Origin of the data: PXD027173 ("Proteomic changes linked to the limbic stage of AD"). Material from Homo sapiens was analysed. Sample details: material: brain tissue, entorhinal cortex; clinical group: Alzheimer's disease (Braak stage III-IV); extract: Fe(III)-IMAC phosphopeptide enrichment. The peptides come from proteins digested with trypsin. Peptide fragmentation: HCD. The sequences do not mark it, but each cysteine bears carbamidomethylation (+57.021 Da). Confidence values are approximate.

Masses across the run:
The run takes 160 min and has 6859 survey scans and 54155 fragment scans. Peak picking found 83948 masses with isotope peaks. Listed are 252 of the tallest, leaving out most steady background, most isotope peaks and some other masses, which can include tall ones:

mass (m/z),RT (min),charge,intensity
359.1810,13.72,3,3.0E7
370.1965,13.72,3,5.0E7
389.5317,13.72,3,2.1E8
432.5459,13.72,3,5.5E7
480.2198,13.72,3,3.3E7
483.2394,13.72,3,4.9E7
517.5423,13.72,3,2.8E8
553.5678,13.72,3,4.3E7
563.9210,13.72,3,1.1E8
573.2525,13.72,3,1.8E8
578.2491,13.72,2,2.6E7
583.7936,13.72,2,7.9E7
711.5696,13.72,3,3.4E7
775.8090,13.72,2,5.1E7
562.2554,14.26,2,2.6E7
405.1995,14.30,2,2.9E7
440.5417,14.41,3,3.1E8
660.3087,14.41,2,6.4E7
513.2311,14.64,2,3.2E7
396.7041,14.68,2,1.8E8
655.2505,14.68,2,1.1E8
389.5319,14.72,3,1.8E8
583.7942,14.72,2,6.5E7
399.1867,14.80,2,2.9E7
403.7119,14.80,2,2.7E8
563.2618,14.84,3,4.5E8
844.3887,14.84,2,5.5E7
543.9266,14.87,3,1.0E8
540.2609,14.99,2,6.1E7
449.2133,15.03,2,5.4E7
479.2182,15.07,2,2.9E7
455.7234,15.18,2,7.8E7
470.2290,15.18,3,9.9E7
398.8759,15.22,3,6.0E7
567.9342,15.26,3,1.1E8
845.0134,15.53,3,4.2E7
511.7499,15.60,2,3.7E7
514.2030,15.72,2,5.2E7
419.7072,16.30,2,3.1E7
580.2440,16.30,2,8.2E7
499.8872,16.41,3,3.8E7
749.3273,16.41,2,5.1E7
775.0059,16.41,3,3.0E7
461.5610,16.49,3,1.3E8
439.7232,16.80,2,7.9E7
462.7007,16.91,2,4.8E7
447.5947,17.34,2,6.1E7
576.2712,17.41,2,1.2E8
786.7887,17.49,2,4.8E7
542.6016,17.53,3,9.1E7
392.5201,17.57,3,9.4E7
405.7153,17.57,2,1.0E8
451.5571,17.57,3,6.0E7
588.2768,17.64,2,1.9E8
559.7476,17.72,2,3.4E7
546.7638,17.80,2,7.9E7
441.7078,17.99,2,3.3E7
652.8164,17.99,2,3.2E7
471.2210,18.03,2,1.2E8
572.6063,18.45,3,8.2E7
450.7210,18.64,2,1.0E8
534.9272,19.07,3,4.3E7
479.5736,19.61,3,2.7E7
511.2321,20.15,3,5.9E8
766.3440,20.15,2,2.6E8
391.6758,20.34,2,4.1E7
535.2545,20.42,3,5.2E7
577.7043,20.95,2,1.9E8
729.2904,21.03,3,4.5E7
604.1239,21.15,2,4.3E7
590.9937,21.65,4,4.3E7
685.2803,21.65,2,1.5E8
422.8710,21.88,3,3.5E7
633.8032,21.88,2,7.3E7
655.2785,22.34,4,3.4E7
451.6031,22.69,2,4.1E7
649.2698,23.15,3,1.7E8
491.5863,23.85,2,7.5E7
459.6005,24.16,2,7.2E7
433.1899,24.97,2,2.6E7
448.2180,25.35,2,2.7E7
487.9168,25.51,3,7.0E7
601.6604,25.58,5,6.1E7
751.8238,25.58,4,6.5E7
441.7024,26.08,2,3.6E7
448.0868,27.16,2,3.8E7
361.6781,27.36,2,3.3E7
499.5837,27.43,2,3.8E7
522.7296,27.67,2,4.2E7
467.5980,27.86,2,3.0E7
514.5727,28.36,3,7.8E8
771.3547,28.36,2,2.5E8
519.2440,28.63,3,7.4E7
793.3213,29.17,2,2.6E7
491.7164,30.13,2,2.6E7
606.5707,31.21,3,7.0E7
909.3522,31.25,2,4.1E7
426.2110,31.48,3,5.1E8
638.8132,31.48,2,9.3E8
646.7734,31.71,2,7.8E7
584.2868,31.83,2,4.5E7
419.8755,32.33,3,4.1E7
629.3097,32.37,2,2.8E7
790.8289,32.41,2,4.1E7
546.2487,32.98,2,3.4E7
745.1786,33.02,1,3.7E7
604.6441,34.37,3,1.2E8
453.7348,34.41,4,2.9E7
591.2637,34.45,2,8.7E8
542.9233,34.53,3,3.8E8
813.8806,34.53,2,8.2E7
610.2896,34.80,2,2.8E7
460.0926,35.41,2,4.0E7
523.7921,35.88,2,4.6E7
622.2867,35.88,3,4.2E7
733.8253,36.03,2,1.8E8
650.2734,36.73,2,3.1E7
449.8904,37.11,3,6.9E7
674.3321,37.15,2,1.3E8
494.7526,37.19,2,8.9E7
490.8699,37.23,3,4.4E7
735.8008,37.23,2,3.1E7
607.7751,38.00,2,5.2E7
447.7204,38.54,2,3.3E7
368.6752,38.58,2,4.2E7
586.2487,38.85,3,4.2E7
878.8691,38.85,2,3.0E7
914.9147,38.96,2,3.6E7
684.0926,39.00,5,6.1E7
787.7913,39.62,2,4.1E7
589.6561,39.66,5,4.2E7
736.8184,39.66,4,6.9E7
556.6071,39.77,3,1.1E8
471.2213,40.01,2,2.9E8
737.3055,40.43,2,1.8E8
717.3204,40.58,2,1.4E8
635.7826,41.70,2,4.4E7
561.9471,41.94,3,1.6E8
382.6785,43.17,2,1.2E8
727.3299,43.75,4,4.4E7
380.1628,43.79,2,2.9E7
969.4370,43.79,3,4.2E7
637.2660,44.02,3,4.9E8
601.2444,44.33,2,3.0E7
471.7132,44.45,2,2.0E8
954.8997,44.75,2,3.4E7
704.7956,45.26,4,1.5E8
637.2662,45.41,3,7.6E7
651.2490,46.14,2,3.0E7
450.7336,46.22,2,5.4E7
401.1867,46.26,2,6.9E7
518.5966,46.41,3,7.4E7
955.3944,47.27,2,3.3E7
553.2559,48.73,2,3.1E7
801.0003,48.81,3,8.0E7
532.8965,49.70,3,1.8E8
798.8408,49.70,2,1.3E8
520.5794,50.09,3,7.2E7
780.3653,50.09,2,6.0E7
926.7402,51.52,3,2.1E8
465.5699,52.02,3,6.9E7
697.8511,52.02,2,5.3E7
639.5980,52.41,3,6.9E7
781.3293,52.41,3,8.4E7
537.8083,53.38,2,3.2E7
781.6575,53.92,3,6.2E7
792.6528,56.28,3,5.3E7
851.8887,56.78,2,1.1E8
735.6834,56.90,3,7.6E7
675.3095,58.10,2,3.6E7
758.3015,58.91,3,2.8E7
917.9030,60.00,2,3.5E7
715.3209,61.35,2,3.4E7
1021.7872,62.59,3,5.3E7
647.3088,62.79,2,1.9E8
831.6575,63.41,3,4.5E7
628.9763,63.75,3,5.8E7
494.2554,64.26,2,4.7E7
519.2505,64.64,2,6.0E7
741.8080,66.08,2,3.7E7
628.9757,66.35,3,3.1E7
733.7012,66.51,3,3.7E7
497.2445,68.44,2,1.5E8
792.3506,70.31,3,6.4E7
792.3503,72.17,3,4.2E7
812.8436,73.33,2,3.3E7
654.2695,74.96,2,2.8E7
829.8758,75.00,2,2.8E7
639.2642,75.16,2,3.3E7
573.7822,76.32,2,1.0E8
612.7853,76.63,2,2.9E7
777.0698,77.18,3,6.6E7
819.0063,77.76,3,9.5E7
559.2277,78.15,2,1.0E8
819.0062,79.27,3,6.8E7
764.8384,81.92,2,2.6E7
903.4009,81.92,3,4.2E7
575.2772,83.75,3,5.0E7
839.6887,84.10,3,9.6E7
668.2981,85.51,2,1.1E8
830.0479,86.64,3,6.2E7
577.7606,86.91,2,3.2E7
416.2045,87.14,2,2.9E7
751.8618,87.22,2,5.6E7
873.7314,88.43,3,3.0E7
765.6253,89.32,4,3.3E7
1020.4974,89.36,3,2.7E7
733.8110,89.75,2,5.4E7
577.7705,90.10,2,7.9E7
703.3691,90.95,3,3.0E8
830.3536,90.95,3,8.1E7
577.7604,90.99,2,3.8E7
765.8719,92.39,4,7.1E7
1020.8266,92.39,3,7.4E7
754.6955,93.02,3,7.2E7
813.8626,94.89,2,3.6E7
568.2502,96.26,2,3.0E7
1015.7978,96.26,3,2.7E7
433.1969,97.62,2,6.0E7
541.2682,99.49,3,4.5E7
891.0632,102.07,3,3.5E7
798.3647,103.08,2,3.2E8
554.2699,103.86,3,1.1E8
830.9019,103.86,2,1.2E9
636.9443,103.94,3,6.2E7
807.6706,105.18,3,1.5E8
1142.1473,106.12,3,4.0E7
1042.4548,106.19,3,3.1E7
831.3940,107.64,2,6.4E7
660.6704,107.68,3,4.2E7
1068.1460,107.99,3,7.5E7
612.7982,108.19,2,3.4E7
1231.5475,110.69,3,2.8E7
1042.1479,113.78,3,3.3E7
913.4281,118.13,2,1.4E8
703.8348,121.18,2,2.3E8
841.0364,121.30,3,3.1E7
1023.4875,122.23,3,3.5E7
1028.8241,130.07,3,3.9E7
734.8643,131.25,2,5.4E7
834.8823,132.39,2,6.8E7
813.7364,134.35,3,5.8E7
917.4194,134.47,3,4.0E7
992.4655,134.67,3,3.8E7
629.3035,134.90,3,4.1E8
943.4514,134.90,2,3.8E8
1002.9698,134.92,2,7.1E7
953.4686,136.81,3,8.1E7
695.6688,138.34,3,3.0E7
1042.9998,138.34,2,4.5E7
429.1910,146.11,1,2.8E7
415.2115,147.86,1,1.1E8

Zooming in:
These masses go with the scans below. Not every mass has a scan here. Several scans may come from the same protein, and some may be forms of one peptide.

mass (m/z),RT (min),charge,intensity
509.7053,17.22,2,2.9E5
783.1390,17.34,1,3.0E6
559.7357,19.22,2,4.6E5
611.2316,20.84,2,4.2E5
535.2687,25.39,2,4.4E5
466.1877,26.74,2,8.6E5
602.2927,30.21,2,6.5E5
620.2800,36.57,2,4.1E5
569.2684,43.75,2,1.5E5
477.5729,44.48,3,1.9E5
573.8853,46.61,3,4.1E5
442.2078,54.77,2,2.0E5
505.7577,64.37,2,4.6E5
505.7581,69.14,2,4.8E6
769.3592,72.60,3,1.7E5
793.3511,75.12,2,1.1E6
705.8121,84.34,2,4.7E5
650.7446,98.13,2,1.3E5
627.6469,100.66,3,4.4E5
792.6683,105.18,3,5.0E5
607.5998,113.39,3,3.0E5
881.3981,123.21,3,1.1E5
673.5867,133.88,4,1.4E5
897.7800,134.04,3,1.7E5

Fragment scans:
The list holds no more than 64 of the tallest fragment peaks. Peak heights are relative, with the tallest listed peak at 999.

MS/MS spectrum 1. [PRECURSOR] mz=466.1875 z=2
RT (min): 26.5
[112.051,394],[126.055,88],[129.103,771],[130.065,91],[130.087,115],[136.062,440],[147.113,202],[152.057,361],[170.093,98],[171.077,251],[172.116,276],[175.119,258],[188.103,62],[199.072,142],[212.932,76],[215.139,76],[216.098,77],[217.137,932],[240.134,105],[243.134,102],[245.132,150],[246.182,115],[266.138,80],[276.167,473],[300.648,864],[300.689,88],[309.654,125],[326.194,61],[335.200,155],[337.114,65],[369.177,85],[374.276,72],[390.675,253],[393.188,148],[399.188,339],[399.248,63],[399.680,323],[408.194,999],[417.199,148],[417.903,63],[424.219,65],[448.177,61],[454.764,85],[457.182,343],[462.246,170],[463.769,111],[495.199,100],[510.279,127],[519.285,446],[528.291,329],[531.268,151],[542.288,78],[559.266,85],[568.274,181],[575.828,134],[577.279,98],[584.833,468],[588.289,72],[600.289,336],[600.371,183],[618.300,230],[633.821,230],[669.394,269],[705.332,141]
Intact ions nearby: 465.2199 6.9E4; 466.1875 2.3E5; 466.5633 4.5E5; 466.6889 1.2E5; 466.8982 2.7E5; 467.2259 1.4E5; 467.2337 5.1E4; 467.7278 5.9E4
Rank 1: QSSS[Phospho]WTR - fairly high, 90%
Fragment matches: y1+ (175.119) | a2+ (188.103) | b2-NH3+ (199.072) | b2+ (216.098) | y4-H3PO4++ (266.138) | y2+ (276.167) | y5-H3PO4++ (309.654) | precursor-H3PO4++ (417.199) | precursor-H2O++ (457.182) | y3+ (462.246) | y4-H3PO4+ (531.268) | y5-H3PO4+ (618.300) | y6-H3PO4+ (705.332)

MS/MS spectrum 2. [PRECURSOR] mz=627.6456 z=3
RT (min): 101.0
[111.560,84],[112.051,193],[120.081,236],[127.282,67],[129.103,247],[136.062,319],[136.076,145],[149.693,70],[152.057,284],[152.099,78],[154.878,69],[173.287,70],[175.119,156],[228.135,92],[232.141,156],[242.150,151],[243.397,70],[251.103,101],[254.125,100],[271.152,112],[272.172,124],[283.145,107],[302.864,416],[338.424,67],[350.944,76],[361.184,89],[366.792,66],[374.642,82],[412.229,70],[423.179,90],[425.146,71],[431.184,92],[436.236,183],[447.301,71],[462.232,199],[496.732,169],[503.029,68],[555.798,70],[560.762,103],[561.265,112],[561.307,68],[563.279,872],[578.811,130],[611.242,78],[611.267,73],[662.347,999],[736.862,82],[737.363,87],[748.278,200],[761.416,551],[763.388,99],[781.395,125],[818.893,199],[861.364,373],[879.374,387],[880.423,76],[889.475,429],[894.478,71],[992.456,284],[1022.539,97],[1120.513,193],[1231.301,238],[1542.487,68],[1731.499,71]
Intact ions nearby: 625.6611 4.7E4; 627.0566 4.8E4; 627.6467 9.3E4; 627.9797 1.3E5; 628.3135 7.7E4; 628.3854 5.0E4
Rank 1: NRPS[Phospho]SGSLIQVVTTEGR - low, 50%; NRPSS[Phospho]GSLIQVVTTEGR - low, 45%
These differ only in where the modification sits.
Fragment matches (best match): y1+ (175.119) | int(QV) (228.135) | y2+ (232.141) | int(IQ) (242.150) | b2-NH3+ (254.125) | b2+ (271.152) | y3+ (361.184) | b7-H2O++ (374.642) | b8-H2O++ (431.184) | y8-H2O++ (436.236) | y4+ (462.232) | b9++ (496.732) | b10++ (560.762) | b10++ iso1 (561.265) | b11-H3PO4++ (561.307) | y5+ (563.279) | y6+ (662.347) | b7-H2O+ (748.278) | y7+ (761.416) | b8-H3PO4+ (781.395) | b8-H2O+ (861.364) | b8+ (879.374) | y8+ (889.475) | b9-H3PO4+ (894.478) | b9+ (992.456) | b10-H3PO4+ (1022.539) | b10+ (1120.513)

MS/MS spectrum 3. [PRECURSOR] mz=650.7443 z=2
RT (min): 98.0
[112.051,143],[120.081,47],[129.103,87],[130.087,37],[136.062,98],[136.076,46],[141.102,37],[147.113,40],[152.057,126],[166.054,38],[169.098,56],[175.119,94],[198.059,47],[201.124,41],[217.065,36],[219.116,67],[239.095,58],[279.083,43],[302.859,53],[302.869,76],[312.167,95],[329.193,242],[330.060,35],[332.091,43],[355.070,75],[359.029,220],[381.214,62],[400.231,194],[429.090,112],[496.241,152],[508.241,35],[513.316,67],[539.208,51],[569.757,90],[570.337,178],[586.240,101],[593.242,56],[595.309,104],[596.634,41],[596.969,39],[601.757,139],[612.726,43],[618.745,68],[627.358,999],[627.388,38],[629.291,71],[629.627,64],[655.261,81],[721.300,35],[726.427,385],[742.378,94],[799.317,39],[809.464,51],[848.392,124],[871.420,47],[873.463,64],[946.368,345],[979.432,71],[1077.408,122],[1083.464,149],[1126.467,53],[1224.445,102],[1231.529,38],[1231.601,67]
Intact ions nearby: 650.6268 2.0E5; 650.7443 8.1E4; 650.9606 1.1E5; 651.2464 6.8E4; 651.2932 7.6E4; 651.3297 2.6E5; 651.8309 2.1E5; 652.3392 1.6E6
Rank 1: M[Oxidation]S[Phospho]DEFVDSFK - fairly high, 90%
Fragment matches: imm. F (120.081) | y1-H2O+ (129.103) | y1-NH3+ (130.087) | y1+ (147.113) | b2-H3PO4+ (217.065) | b3-H3PO4+ (332.091) | y3+ (381.214) | y4+ (496.241) | y5+ (595.309) | precursor-H3PO4++ (601.757) | precursor-CH4SO++ (618.745) | y6+ (742.378) | y7+ (871.420)

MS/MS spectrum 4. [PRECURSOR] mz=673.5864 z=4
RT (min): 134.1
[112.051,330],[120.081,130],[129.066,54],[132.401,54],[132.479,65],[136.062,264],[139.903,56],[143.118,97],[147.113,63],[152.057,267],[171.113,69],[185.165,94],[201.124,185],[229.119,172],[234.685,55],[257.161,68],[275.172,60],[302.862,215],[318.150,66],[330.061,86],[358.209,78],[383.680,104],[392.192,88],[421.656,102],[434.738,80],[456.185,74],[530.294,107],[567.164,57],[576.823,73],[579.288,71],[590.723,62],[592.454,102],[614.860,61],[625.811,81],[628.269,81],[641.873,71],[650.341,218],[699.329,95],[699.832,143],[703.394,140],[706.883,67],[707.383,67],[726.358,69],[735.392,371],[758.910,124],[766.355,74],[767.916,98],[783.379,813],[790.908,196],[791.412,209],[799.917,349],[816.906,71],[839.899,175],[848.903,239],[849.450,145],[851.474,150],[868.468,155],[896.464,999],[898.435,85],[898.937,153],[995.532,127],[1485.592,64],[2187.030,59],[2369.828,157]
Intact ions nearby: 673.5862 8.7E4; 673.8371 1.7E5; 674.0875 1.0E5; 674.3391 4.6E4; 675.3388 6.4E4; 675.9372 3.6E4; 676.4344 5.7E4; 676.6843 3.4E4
Rank 1: VIHDNFGIVEGLM[Oxidation]TTVHAITAT[Phospho]QK - fairly high, 95%
Fragment matches: imm. F (120.081) | int(GI-CO) (143.118) | y1+ (147.113) | int(GI) (171.113) | a2+ (185.165) | int(TV) (201.124) | int(VE) (229.119) | y2-H2O+ (257.161) | y2+ (275.172) | int(GLM[Oxidation]) (318.150) | y3-H3PO4+ (358.209) | b7-NH3++ (383.680) | b7++ (392.192) | y3+ (456.185) | y5-H3PO4+ (530.294) | y11-H3PO4++ (576.823) | b5+ (579.288) | y11++ (625.811) | y5+ (628.269) | y12-H3PO4++ (650.341) | y12++ (699.329) | y12++ iso1 (699.832) | y13-H3PO4++ (706.883) | y13-H3PO4++ iso1 (707.383) | b6+ (726.358) | y14-H3PO4++ (735.392) | b7-NH3+ (766.355) | b7+ (783.379) | y15-H3PO4++ (799.917) | y15-CH4SO++ (816.906) | y15-H2O++ (839.899) | y15++ (848.903) | y16-H3PO4++ (849.450) | y8-H3PO4+ (851.474) | a8+ (868.468) | b8+ (896.464) | y16++ (898.435) | y16++ iso1 (898.937) | b9+ (995.532)

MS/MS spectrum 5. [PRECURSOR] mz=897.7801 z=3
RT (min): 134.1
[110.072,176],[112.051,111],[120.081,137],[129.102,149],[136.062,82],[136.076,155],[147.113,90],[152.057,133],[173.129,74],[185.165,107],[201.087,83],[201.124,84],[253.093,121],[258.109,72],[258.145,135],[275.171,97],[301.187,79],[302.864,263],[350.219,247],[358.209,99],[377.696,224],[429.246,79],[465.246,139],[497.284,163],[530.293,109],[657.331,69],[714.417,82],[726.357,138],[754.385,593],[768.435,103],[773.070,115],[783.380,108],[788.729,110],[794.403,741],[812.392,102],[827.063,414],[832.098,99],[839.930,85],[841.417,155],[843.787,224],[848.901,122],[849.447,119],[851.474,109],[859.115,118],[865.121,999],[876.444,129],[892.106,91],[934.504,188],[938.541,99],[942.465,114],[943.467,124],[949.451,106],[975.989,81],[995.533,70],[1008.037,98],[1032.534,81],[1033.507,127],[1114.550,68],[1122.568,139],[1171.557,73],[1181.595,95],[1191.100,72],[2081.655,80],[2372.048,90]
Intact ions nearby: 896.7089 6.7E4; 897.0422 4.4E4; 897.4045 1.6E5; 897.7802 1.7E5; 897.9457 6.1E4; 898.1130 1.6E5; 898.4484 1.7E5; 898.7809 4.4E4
The same neutral mass as scan 4, in a different charge state and at about the same time. Recurring here: that scan's b6+, b7+, b9+, y1+, y2+ and y15++.
Rank 1: VIHDNFGIVEGLM[Oxidation]TTVHAITAT[Phospho]QK - fairly high, 90%; VIHDNFGIVEGLM[Oxidation]TTVHAIT[Phospho]ATQK - very low, 10%
These differ only in where the modification sits.
Fragment matches (best match): imm. H (110.072) | imm. F (120.081) | y1-H2O+ (129.102) | y1+ (147.113) | int(TV-CO) (173.129) | a2+ (185.165) | int(TV) (201.124) | int(HD) (253.093) | y2-NH3+ (258.145) | y2+ (275.171) | b3+ (350.219) | y3-H3PO4+ (358.209) | y4-H3PO4+ (429.246) | b4+ (465.246) | y5-H3PO4+ (530.293) | y7-H3PO4+ (714.417) | b6+ (726.357) | b7+ (783.380) | y7+ (812.392) | y22+++ (827.063) | y15++ (848.901) | y16-H3PO4++ (849.447) | y8-H3PO4+ (851.474) | precursor-H3PO4+++ (865.121) | precursor-CH4SO+++ (876.444) | precursor-NH3+++ (892.106) | y18-H3PO4++ (934.504) | y8+ (949.451) | b18++ (975.989) | b9+ (995.533) | y19-H3PO4++ (1008.037) | b19++ (1032.534) | y21-H3PO4++ (1122.568) | y21++ (1171.557) | b11+ (1181.595) | y22-H3PO4++ (1191.100)

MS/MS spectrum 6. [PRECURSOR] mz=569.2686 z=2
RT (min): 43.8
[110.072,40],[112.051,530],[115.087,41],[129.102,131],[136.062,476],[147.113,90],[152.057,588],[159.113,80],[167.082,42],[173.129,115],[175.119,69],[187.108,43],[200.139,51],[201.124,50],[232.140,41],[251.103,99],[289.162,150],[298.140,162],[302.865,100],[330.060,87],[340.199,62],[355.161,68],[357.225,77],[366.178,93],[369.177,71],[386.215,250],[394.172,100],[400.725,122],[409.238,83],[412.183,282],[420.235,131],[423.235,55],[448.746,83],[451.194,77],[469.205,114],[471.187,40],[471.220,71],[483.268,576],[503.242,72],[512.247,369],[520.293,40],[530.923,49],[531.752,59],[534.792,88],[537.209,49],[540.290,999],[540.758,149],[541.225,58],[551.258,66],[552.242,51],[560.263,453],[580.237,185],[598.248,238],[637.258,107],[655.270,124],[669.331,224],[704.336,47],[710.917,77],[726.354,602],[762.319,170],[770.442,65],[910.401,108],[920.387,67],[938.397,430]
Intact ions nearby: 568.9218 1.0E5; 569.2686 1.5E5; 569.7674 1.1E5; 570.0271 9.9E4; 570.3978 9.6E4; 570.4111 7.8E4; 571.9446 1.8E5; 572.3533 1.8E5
Rank 1: GGLS[Dehydrated]DGEGPPGGR - medium, 80%; GGLSD[Dehydrated]GEGPPGGR - very low, 10%
These differ only in where the modification sits.
Fragment matches (best match): y1+ (175.119) | a3+ (200.139) | y2+ (232.140) | y3+ (289.162) | int(LS[Dehydrated]D) (298.140) | int(GLS[Dehydrated]D) (355.161) | y4+ (386.215) | b5-H2O+ (394.172) | b5+ (412.183) | b6-H2O+ (451.194) | b6+ (469.205) | y5+ (483.268) | y11-H2O++ (503.242) | y11++ (512.247) | y12-H2O++ (531.752) | y6+ (540.290) | y12++ (540.758) | precursor-H2O++ (560.263) | b7-H2O+ (580.237) | b7+ (598.248) | b8-H2O+ (637.258) | b8+ (655.270) | y7+ (669.331) | y8+ (726.354) | y10+ (910.401)

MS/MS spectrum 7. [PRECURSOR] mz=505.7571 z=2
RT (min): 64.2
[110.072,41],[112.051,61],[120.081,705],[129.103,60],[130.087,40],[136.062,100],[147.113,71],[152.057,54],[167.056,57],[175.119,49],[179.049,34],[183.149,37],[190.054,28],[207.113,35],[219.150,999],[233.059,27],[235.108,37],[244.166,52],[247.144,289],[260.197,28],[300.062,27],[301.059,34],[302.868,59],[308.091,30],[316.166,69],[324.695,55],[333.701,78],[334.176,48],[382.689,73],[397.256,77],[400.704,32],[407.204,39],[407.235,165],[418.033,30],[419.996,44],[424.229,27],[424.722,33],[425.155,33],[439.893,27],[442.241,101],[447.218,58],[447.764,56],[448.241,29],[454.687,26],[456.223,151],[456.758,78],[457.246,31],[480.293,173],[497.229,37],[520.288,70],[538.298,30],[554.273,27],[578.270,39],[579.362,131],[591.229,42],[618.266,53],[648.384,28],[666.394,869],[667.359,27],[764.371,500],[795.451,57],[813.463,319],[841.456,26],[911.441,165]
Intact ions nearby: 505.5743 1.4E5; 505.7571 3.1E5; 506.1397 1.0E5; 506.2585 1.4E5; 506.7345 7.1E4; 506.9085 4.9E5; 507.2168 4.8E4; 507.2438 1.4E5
Rank 1: VFSVT[Phospho]HIK - high, 99%
Fragment matches: imm. H (110.072) | imm. F (120.081) | y1-H2O+ (129.103) | y1-NH3+ (130.087) | y1+ (147.113) | int(FS-CO) (207.113) | a2+ (219.150) | int(FS) (235.108) | b2+ (247.144) | y2+ (260.197) | b3-H2O+ (316.166) | y6-H3PO4++ (333.701) | b3+ (334.176) | y6++ (382.689) | y3+ (397.256) | y7-H3PO4++ (407.235) | y7-H2O++ (447.218) | y7++ (456.223) | y4-H3PO4+ (480.293) | y4+ (578.270) | y5-H3PO4+ (579.362) | y6-H3PO4+ (666.394) | y6+ (764.371) | y7-H3PO4+ (813.463) | y7+ (911.441)

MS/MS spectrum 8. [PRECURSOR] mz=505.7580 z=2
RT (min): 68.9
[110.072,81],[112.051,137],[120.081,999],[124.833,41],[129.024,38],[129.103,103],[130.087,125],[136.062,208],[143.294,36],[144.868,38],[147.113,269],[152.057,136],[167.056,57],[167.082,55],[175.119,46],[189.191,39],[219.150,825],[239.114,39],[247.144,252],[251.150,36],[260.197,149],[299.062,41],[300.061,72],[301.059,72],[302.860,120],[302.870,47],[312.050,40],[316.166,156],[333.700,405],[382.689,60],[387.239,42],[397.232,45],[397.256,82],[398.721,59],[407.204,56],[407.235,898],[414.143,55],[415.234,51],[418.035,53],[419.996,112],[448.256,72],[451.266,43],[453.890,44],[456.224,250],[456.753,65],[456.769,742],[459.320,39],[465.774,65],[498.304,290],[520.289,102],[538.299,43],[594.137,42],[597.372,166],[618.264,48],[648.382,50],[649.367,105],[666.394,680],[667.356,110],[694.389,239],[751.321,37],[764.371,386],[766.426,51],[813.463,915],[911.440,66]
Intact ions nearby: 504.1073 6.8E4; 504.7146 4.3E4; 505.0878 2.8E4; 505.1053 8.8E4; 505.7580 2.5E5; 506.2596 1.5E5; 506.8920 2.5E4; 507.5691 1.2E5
The same precursor as scan 7, but 5 min later. A modification may sit on another residue here, which would move the fragments between the two sites. The peaks in common include that scan's b2+, y1+, y2+, y3+, y6+, y6++, y7+ and y7++.
Rank 1: VFS[Phospho]VTHIK - high, 99%
Fragment matches: imm. H (110.072) | imm. F (120.081) | y1-H2O+ (129.103) | y1-NH3+ (130.087) | y1+ (147.113) | a2+ (219.150) | int(TH) (239.114) | b2+ (247.144) | int(HI) (251.150) | y2+ (260.197) | b3-H3PO4+ (316.166) | y6-H3PO4++ (333.700) | y6++ (382.689) | y3+ (397.256) | y7-H3PO4++ (407.235) | b3+ (414.143) | b4-H3PO4+ (415.234) | int(VTHI) (451.266) | y7++ (456.224) | precursor-H3PO4++ (456.769) | y4+ (498.304) | y5+ (597.372) | y6-H3PO4+ (666.394) | b6+ (751.321) | y6+ (764.371) | b7-H3PO4+ (766.426) | y7-H3PO4+ (813.463) | y7+ (911.440)

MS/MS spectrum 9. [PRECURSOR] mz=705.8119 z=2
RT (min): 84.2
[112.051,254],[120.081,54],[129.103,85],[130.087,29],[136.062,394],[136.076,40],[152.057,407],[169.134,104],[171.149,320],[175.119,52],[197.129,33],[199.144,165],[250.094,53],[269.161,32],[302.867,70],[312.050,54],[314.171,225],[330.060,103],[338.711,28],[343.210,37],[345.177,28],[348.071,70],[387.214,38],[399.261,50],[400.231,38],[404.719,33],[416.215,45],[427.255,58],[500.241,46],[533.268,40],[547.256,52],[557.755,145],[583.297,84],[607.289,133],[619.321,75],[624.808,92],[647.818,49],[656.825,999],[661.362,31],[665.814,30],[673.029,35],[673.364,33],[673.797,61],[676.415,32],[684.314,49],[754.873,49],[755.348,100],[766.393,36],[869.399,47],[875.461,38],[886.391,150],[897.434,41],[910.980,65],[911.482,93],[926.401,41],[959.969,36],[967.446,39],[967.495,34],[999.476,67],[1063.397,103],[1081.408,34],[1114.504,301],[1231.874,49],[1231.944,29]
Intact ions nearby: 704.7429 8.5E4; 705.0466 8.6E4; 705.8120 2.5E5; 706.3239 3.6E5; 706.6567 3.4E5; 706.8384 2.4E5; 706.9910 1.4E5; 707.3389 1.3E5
Rank 1: VVDLMAHMAS[Phospho]KE - high, 99%
Fragment matches: a2+ (171.149) | b2+ (199.144) | b3+ (314.171) | y3-H3PO4+ (345.177) | a4+ (399.261) | y4-H3PO4+ (416.215) | b4+ (427.255) | y9-H3PO4++ (500.241) | y5-H3PO4+ (547.256) | y10-H3PO4++ (557.755) | b11-H3PO4++ (583.297) | y11-H3PO4++ (607.289) | precursor-H3PO4++ (656.825) | y6-H3PO4+ (684.314) | y7-H3PO4+ (755.348) | b7+ (766.393) | y8-H3PO4+ (886.391) | b8+ (897.434) | y9-H3PO4+ (999.476) | y10-H3PO4+ (1114.504)

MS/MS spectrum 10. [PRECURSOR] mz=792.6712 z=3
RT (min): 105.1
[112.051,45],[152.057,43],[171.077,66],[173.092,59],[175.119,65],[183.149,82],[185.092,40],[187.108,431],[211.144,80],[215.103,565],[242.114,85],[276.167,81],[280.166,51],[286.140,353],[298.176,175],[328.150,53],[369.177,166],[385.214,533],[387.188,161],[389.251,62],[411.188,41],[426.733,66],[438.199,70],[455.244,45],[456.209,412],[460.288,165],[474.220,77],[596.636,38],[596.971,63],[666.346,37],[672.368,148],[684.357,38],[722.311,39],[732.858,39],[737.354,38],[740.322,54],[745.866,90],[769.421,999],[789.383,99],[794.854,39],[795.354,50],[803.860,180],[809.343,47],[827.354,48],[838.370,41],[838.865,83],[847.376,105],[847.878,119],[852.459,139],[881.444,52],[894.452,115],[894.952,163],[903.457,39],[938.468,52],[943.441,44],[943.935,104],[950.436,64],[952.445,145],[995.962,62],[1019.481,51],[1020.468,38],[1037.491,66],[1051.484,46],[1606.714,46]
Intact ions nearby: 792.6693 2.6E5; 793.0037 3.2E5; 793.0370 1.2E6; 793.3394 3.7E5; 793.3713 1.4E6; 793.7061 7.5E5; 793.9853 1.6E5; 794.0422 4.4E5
Rank 1: unknown

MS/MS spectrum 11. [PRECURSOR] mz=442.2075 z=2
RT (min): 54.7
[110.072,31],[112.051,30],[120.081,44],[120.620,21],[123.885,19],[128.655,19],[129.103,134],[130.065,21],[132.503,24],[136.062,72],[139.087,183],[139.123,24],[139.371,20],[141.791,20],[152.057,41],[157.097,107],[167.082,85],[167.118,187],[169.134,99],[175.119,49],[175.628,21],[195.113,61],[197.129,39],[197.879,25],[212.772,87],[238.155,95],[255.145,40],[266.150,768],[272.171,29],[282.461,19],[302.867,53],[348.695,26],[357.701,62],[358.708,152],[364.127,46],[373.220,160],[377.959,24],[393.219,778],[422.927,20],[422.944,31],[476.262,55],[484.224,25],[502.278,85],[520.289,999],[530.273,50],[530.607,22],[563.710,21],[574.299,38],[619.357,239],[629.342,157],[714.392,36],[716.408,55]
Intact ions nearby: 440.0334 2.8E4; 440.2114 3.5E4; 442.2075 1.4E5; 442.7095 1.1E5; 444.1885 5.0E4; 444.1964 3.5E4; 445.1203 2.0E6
Rank 1: S[Phospho]PVFTPR - high, 99%
Fragment matches: imm. F (120.081) | b2-H3PO4+ (167.082) | int(PV-CO) (169.134) | y1+ (175.119) | int(PV) (197.129) | y2-NH3+ (255.145) | b3-H3PO4+ (266.150) | y2+ (272.171) | y6++ (358.708) | b3+ (364.127) | y3+ (373.220) | precursor-H3PO4++ (393.219) | y4-H2O+ (502.278) | y4+ (520.289) | y5+ (619.357) | y6+ (716.408)

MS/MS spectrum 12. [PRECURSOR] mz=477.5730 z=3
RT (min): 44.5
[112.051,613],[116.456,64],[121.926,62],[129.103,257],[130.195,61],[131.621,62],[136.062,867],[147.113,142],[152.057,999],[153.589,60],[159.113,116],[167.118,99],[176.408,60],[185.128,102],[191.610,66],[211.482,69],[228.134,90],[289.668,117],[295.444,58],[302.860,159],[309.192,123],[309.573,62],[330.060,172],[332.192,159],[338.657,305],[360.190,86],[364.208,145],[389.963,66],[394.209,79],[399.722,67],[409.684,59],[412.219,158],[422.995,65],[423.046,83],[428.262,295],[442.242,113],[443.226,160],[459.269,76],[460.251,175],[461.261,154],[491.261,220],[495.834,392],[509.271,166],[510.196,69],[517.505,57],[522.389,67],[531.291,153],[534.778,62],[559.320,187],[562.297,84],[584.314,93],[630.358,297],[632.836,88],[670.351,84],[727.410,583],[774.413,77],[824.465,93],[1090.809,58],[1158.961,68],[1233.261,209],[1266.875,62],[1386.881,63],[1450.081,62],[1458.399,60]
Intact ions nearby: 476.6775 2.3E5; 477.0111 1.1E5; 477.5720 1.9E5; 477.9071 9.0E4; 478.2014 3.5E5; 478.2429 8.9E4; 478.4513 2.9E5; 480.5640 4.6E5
Rank 1: VQTT[Phospho]PPPAVQGQK - low, 60%; VQT[Phospho]TPPPAVQGQK - low, 40%
These differ only in where the modification sits.
Fragment matches (best match): y1-H2O+ (129.103) | y1+ (147.113) | b2+ (228.134) | y3+ (332.192) | y7++ (364.208) | b4-H3PO4+ (412.219) | y4-H2O+ (442.242) | y4-NH3+ (443.226) | y4+ (460.251) | y9++ (461.261) | b5-H3PO4+ (509.271) | b4+ (510.196) | y5+ (559.320) | y6+ (630.358) | y7+ (727.410) | b8-H3PO4+ (774.413) | y8+ (824.465)

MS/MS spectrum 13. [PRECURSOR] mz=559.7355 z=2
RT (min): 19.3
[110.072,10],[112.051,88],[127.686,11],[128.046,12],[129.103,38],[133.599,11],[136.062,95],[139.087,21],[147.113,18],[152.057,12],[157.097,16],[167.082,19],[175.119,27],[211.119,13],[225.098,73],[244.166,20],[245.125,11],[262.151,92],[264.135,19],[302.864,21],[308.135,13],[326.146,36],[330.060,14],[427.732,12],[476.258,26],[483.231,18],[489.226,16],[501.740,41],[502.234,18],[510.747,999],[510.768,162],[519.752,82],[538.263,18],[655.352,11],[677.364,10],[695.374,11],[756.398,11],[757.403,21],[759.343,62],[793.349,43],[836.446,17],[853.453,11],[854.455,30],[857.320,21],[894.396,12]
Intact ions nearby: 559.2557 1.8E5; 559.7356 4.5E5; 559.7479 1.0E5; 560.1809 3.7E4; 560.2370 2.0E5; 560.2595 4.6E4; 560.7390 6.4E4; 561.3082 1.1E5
Rank 1: AREGS[Phospho]FESR - high, 99%
Fragment matches: y1+ (175.119) | b2-NH3+ (211.119) | y2-NH3+ (245.125) | y2+ (262.151) | b5-H3PO4+ (483.231) | precursor-H3PO4++ (510.747) | y4+ (538.263) | b7-H3PO4+ (759.343) | y7-H3PO4+ (793.349) | b7+ (857.320)

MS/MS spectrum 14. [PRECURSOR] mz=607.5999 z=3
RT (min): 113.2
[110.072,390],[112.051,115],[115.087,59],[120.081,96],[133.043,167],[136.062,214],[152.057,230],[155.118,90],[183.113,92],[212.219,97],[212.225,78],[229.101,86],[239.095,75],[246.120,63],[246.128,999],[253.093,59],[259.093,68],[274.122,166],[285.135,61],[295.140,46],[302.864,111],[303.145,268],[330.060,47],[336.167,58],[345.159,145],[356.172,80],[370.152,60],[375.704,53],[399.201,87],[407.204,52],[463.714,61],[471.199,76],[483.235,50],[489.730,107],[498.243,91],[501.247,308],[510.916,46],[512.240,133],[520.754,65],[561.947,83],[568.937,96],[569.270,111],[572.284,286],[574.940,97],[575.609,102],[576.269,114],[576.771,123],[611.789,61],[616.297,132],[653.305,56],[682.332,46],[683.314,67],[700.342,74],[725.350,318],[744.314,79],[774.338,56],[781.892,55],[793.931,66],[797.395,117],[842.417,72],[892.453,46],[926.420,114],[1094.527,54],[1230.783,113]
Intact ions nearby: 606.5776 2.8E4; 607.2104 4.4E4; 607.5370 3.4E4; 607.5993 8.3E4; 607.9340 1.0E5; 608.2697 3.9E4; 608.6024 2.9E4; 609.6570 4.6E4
Rank 1: CLAFHDIS[Phospho]PQAPTHF - high, 99%
Fragment matches: imm. H (110.072) | imm. F (120.081) | a1+ (133.043) | a2+ (246.128) | int(HD) (253.093) | b2+ (274.122) | y2-H2O+ (285.135) | y2+ (303.145) | int(PTH) (336.167) | b3+ (345.159) | int(AFH) (356.172) | y7++ (399.201) | int(APTH) (407.204) | b8-H3PO4++ (463.714) | int(AFHD) (471.199) | y4-H2O+ (483.235) | y4+ (501.247) | b9-H3PO4++ (512.240) | y5+ (572.284) | precursor-H3PO4+++ (574.940) | b10-H3PO4++ (576.269) | b10-H3PO4++ iso1 (576.771) | b11-H3PO4++ (611.789) | y11-H3PO4++ (616.297) | y6-H2O+ (682.332) | y6-NH3+ (683.314) | y6+ (700.342) | y13-H3PO4++ (725.350) | b6+ (744.314) | y13++ (774.338) | y14-H3PO4++ (781.892) | y7+ (797.395) | b8-H3PO4+ (926.420) | y10-H3PO4+ (1094.527)

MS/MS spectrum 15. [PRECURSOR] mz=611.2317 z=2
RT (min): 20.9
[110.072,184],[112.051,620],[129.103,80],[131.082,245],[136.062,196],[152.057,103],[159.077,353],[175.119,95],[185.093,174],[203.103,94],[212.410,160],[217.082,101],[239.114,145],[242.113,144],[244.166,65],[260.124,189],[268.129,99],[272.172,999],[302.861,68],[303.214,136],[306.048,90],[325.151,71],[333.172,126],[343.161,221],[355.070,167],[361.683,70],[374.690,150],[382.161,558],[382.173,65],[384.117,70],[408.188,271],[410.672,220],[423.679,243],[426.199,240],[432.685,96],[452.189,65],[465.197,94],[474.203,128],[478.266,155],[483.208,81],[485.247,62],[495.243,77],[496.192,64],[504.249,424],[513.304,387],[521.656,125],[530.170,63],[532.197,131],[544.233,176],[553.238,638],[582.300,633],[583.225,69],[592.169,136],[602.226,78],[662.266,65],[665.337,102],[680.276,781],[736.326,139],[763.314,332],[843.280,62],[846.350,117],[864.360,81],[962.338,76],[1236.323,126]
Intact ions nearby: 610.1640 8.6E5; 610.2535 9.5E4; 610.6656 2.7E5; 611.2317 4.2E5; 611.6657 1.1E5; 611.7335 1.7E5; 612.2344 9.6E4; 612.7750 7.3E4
Rank 1: SATTT[Phospho]PSGS[Phospho]PR - fairly high, 95%
Fragment matches: a2+ (131.082) | b2+ (159.077) | y1+ (175.119) | int(PS) (185.093) | int(TT) (203.103) | b3-H2O+ (242.113) | b3+ (260.124) | y2+ (272.172) | b4-H2O+ (343.161) | y7-H3PO4++ (382.161) | int(TTT[Phospho]) (384.117) | y8-H3PO4++ (432.685) | y9-H3PO4++ (483.208) | y5-H3PO4+ (485.247) | y4+ (496.192) | y9++ (532.197) | y6-H3PO4+ (582.300) | y5+ (583.225) | precursor-H2O++ (602.226) | y6-H2O+ (662.266) | y6+ (680.276) | y7-H3PO4+ (763.314) | y7-H2O+ (843.280) | y8-H3PO4+ (864.360) | y8+ (962.338)

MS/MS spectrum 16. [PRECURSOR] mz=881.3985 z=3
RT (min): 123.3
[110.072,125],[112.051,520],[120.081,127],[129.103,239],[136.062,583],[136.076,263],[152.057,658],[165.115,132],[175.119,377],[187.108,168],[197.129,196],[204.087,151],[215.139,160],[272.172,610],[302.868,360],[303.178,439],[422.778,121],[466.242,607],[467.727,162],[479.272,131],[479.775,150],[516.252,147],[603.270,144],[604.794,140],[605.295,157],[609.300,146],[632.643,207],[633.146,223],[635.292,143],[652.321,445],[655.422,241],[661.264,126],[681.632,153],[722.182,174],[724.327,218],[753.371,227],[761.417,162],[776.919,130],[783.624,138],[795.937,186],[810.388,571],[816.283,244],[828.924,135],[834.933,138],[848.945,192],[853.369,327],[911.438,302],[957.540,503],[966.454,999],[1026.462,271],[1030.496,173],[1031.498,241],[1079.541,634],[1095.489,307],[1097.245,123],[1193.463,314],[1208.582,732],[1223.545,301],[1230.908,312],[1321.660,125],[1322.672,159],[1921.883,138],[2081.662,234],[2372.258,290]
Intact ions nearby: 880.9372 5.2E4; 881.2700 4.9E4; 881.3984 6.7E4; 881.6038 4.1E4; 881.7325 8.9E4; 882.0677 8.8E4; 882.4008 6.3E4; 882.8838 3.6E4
Rank 1: TIHQEDELIEIQS[Phospho]DTGTWYQR - high, 99%
Fragment matches: imm. H (110.072) | imm. Y (136.076) | y1+ (175.119) | b2-H2O+ (197.129) | b2+ (215.139) | y2+ (303.178) | y3+ (466.242) | b10++ (604.794) | b10++ iso1 (605.295) | b5+ (609.300) | y4-NH3+ (635.292) | y4+ (652.321) | y10++ (661.264) | b6+ (724.327) | y5+ (753.371) | y6+ (810.388) | b7+ (853.369) | y7+ (911.438) | b8+ (966.454) | y8+ (1026.462) | b9+ (1079.541) | y9-H3PO4+ (1095.489) | y9+ (1193.463) | b10+ (1208.582) | y10-H3PO4+ (1223.545) | b11+ (1321.660) | b11+ iso1 (1322.672)

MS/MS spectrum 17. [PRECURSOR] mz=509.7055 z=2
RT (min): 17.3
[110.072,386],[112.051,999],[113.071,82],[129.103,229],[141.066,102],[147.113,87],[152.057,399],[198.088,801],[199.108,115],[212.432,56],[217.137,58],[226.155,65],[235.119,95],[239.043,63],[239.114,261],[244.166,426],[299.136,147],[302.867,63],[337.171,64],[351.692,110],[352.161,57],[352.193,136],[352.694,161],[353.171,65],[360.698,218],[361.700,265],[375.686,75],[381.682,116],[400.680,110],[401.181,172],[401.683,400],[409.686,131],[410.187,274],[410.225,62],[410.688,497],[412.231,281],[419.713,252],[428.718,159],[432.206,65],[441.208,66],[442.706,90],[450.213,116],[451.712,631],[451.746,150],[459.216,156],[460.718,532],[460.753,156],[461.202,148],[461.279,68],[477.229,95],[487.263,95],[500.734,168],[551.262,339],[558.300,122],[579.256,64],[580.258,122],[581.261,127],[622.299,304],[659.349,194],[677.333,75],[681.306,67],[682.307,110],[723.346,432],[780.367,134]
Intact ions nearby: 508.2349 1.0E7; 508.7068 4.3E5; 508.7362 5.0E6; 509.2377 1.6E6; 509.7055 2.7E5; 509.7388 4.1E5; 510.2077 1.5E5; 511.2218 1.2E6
Rank 1: S[Phospho]AGTATQM[Oxidation]R - high, 99%
Fragment matches: b2-H3PO4+ (141.066) | b3-H3PO4+ (198.088) | b2+ (239.043) | b4-H3PO4+ (299.136) | y6-H2O++ (353.171) | y7-H2O++ (381.682) | y3-H2O+ (432.206) | y3+ (450.213) | precursor-H3PO4++ (460.718) | y4-CH4SO+ (487.263) | y4+ (551.262) | y5-CH4SO+ (558.300) | y5+ (622.299) | y6-CH4SO+ (659.349) | y6+ (723.346) | y7+ (780.367)

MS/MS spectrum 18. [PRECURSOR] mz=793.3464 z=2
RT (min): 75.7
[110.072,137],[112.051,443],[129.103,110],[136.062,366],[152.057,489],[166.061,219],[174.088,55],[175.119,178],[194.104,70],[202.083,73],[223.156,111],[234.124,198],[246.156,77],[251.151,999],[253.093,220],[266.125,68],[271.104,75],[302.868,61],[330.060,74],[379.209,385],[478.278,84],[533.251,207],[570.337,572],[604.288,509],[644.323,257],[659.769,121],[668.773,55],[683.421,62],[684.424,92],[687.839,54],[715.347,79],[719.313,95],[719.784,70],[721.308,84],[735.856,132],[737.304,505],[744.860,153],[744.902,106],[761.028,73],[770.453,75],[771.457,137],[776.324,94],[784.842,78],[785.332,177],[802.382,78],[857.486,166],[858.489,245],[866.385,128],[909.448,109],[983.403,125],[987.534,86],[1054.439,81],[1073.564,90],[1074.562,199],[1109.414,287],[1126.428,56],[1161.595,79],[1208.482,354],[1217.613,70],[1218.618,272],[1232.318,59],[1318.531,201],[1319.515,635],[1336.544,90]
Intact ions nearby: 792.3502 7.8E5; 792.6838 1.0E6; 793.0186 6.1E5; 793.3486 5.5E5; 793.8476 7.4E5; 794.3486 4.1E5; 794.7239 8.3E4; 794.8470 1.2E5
Rank 1: NSS[Phospho]GSSESSLPNLAR - medium, 70%; NSSGS[Phospho]SESSLPNLAR - very low, 10%; NS[Phospho]SGSSESSLPNLAR - very low, 5%
These differ only in where the modification sits.
Fragment matches (best match): a2+ (174.088) | y1+ (175.119) | b2+ (202.083) | y2+ (246.156) | b3-H3PO4+ (271.104) | y5+ (570.337) | y6+ (683.421) | y7+ (770.453) | precursor-NH3++ (784.842) | y8+ (857.486) | y10+ (1073.564) | y12+ (1217.613)

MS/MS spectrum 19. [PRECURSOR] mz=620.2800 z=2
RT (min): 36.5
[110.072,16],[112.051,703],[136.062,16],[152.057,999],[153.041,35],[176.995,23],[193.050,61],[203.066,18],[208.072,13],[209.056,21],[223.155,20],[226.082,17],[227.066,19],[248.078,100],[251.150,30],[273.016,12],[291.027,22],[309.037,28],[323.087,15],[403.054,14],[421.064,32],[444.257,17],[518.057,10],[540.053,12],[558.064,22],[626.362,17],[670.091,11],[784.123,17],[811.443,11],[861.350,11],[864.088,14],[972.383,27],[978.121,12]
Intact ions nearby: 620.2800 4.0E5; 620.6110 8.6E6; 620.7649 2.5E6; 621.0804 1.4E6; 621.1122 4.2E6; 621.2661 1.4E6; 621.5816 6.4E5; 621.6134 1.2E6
Rank 1: HLQAVDY[Phospho]ASR - low, 45%; HLQAVDYAS[Phospho]R - very low, 15%
These differ only in where the modification sits.
Fragment matches (best match): imm. H (110.072) | a2+ (223.155) | b2+ (251.150) | y7+ (861.350) | y8-NH3+ (972.383)

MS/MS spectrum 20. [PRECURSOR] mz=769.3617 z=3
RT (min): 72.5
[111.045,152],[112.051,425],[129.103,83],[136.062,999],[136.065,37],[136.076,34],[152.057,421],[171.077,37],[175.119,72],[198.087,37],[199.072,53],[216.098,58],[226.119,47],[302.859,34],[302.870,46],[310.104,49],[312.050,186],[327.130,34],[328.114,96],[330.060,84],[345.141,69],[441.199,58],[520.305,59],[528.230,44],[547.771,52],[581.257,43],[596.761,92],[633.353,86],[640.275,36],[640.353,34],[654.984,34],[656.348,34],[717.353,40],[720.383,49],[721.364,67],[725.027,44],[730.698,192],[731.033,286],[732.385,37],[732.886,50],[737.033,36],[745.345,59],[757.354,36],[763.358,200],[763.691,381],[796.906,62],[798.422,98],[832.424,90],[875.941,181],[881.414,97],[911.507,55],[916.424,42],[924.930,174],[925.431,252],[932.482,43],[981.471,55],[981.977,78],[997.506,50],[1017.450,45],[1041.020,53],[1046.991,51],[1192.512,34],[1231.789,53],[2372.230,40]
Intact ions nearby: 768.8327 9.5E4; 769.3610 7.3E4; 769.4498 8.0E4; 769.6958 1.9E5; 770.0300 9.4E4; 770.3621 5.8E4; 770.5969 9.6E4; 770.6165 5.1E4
Rank 1: QSELSAEES[Phospho]PEKLGTSQLHR - high, 99%
Fragment matches: y1+ (175.119) | b2-H2O+ (198.087) | b2-NH3+ (199.072) | b2+ (216.098) | b3-H2O+ (327.130) | b3-NH3+ (328.114) | b3+ (345.141) | b4-NH3+ (441.199) | y9++ (520.305) | b5-NH3+ (528.230) | y11++ (633.353) | y5+ (640.353) | y13-H3PO4++ (732.385) | y13-H3PO4++ iso1 (732.886) | b7+ (745.345) | precursor-H2O+++ (763.358) | precursor-NH3+++ (763.691) | y14-H3PO4++ (796.906) | y7+ (798.422) | y15-H3PO4++ (832.424) | y16-H3PO4++ (875.941) | y15++ (881.414) | y8+ (911.507) | y16-NH3++ (916.424) | y16++ (924.930) | y16++ iso1 (925.431) | y17-H3PO4++ (932.482) | y17++ (981.471) | y17++ iso1 (981.977)

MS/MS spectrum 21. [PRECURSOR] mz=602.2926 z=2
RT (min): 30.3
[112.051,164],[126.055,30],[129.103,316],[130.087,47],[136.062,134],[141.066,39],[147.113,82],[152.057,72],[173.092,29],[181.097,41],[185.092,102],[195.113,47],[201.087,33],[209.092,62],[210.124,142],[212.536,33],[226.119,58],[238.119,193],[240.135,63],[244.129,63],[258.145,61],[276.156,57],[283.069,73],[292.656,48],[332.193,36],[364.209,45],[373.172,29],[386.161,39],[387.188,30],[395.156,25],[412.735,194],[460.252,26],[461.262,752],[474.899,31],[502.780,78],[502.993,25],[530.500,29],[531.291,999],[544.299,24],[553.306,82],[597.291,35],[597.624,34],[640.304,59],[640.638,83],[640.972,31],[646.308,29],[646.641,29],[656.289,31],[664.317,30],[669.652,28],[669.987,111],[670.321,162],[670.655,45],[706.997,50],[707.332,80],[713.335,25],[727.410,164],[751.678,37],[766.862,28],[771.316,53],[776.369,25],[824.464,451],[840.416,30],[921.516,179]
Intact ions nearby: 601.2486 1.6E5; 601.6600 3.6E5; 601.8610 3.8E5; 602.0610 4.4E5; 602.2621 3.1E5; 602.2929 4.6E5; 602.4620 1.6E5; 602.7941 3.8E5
Rank 1: TT[Phospho]PPPAVQGQK - fairly high, 85%; T[Phospho]TPPPAVQGQK - very low, 10%
These differ only in where the modification sits.
Fragment matches (best match): y1-H2O+ (129.103) | y1-NH3+ (130.087) | y1+ (147.113) | b2-H3PO4+ (185.092) | y2-NH3+ (258.145) | b2+ (283.069) | y3+ (332.193) | y7++ (364.209) | y8++ (412.735) | y4+ (460.252) | y9++ (461.262) | y10-H3PO4++ (502.780) | precursor-H3PO4++ (553.306) | y7+ (727.410) | y8+ (824.464) | y9+ (921.516)

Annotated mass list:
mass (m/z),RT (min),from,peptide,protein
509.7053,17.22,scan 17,S[Phospho]AGTATQM[Oxidation]R,BAD
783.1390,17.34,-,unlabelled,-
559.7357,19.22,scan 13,AREGS[Phospho]FESR,PLCG1
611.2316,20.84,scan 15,SATTT[Phospho]PSGS[Phospho]PR,AAK1
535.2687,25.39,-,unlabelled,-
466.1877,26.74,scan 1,QSSS[Phospho]WTR,BAD
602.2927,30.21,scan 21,TT[Phospho]PPPAVQGQK (site uncertain),AAK1
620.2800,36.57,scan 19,HLQAVDY[Phospho]ASR (only a guess),"SV2A, if the peptide is right"
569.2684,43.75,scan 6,GGLS[Dehydrated]DGEGPPGGR (site uncertain),SV2A
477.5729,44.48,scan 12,VQTT[Phospho]PPPAVQGQK (site uncertain),AAK1
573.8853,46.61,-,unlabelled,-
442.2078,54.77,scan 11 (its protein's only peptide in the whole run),S[Phospho]PVFTPR,VAV2 (rests on one peptide)
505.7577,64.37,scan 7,VFSVT[Phospho]HIK,SV2A
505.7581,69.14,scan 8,VFS[Phospho]VTHIK,SV2A
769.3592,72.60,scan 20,QSELSAEES[Phospho]PEKLGTSQLHR,CCDC93
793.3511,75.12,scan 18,NSS[Phospho]GSSESSLPNLAR (site uncertain),AAK1
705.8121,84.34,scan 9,VVDLMAHMAS[Phospho]KE,GAPDH
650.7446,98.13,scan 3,M[Oxidation]S[Phospho]DEFVDSFK,BAD
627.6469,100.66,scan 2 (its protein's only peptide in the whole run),NRPS[Phospho]SGSLIQVVTTEGR (site uncertain),QDPR (rests on one peptide)
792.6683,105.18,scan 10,unlabelled,-
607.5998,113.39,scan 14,CLAFHDIS[Phospho]PQAPTHF,HINT1
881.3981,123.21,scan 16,TIHQEDELIEIQS[Phospho]DTGTWYQR,SV2A
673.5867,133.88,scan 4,VIHDNFGIVEGLM[Oxidation]TTVHAITAT[Phospho]QK,GAPDH
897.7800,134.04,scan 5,VIHDNFGIVEGLM[Oxidation]TTVHAITAT[Phospho]QK (site uncertain),GAPDH

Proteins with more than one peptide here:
- Scans 1, 3 and 17: 3 peptides of Bcl2-associated agonist of cell death (BAD, Q92934). These scans cover residues 117-126 and 134-149 of its 168 residues.
- Scans 4, 5 and 9: 2 peptides of Glyceraldehyde-3-phosphate dehydrogenase (GAPDH, P04406). These scans cover residues 163-186 and 324-335 of its 335 residues.
- Scans 6, 7, 8 and 16: 3 peptides of Synaptic vesicle glycoprotein 2A (SV2A, Q7L0J3). These scans cover residues 124-136 and 391-419 of its 742 residues. Scan 19 may belong here too.
- Scans 12, 15, 18 and 21: 4 peptides of AP2-associated protein kinase 1 (AAK1, Q2M2I8). These scans cover residues 603-615, 670-680 and 936-950 of its 961 residues.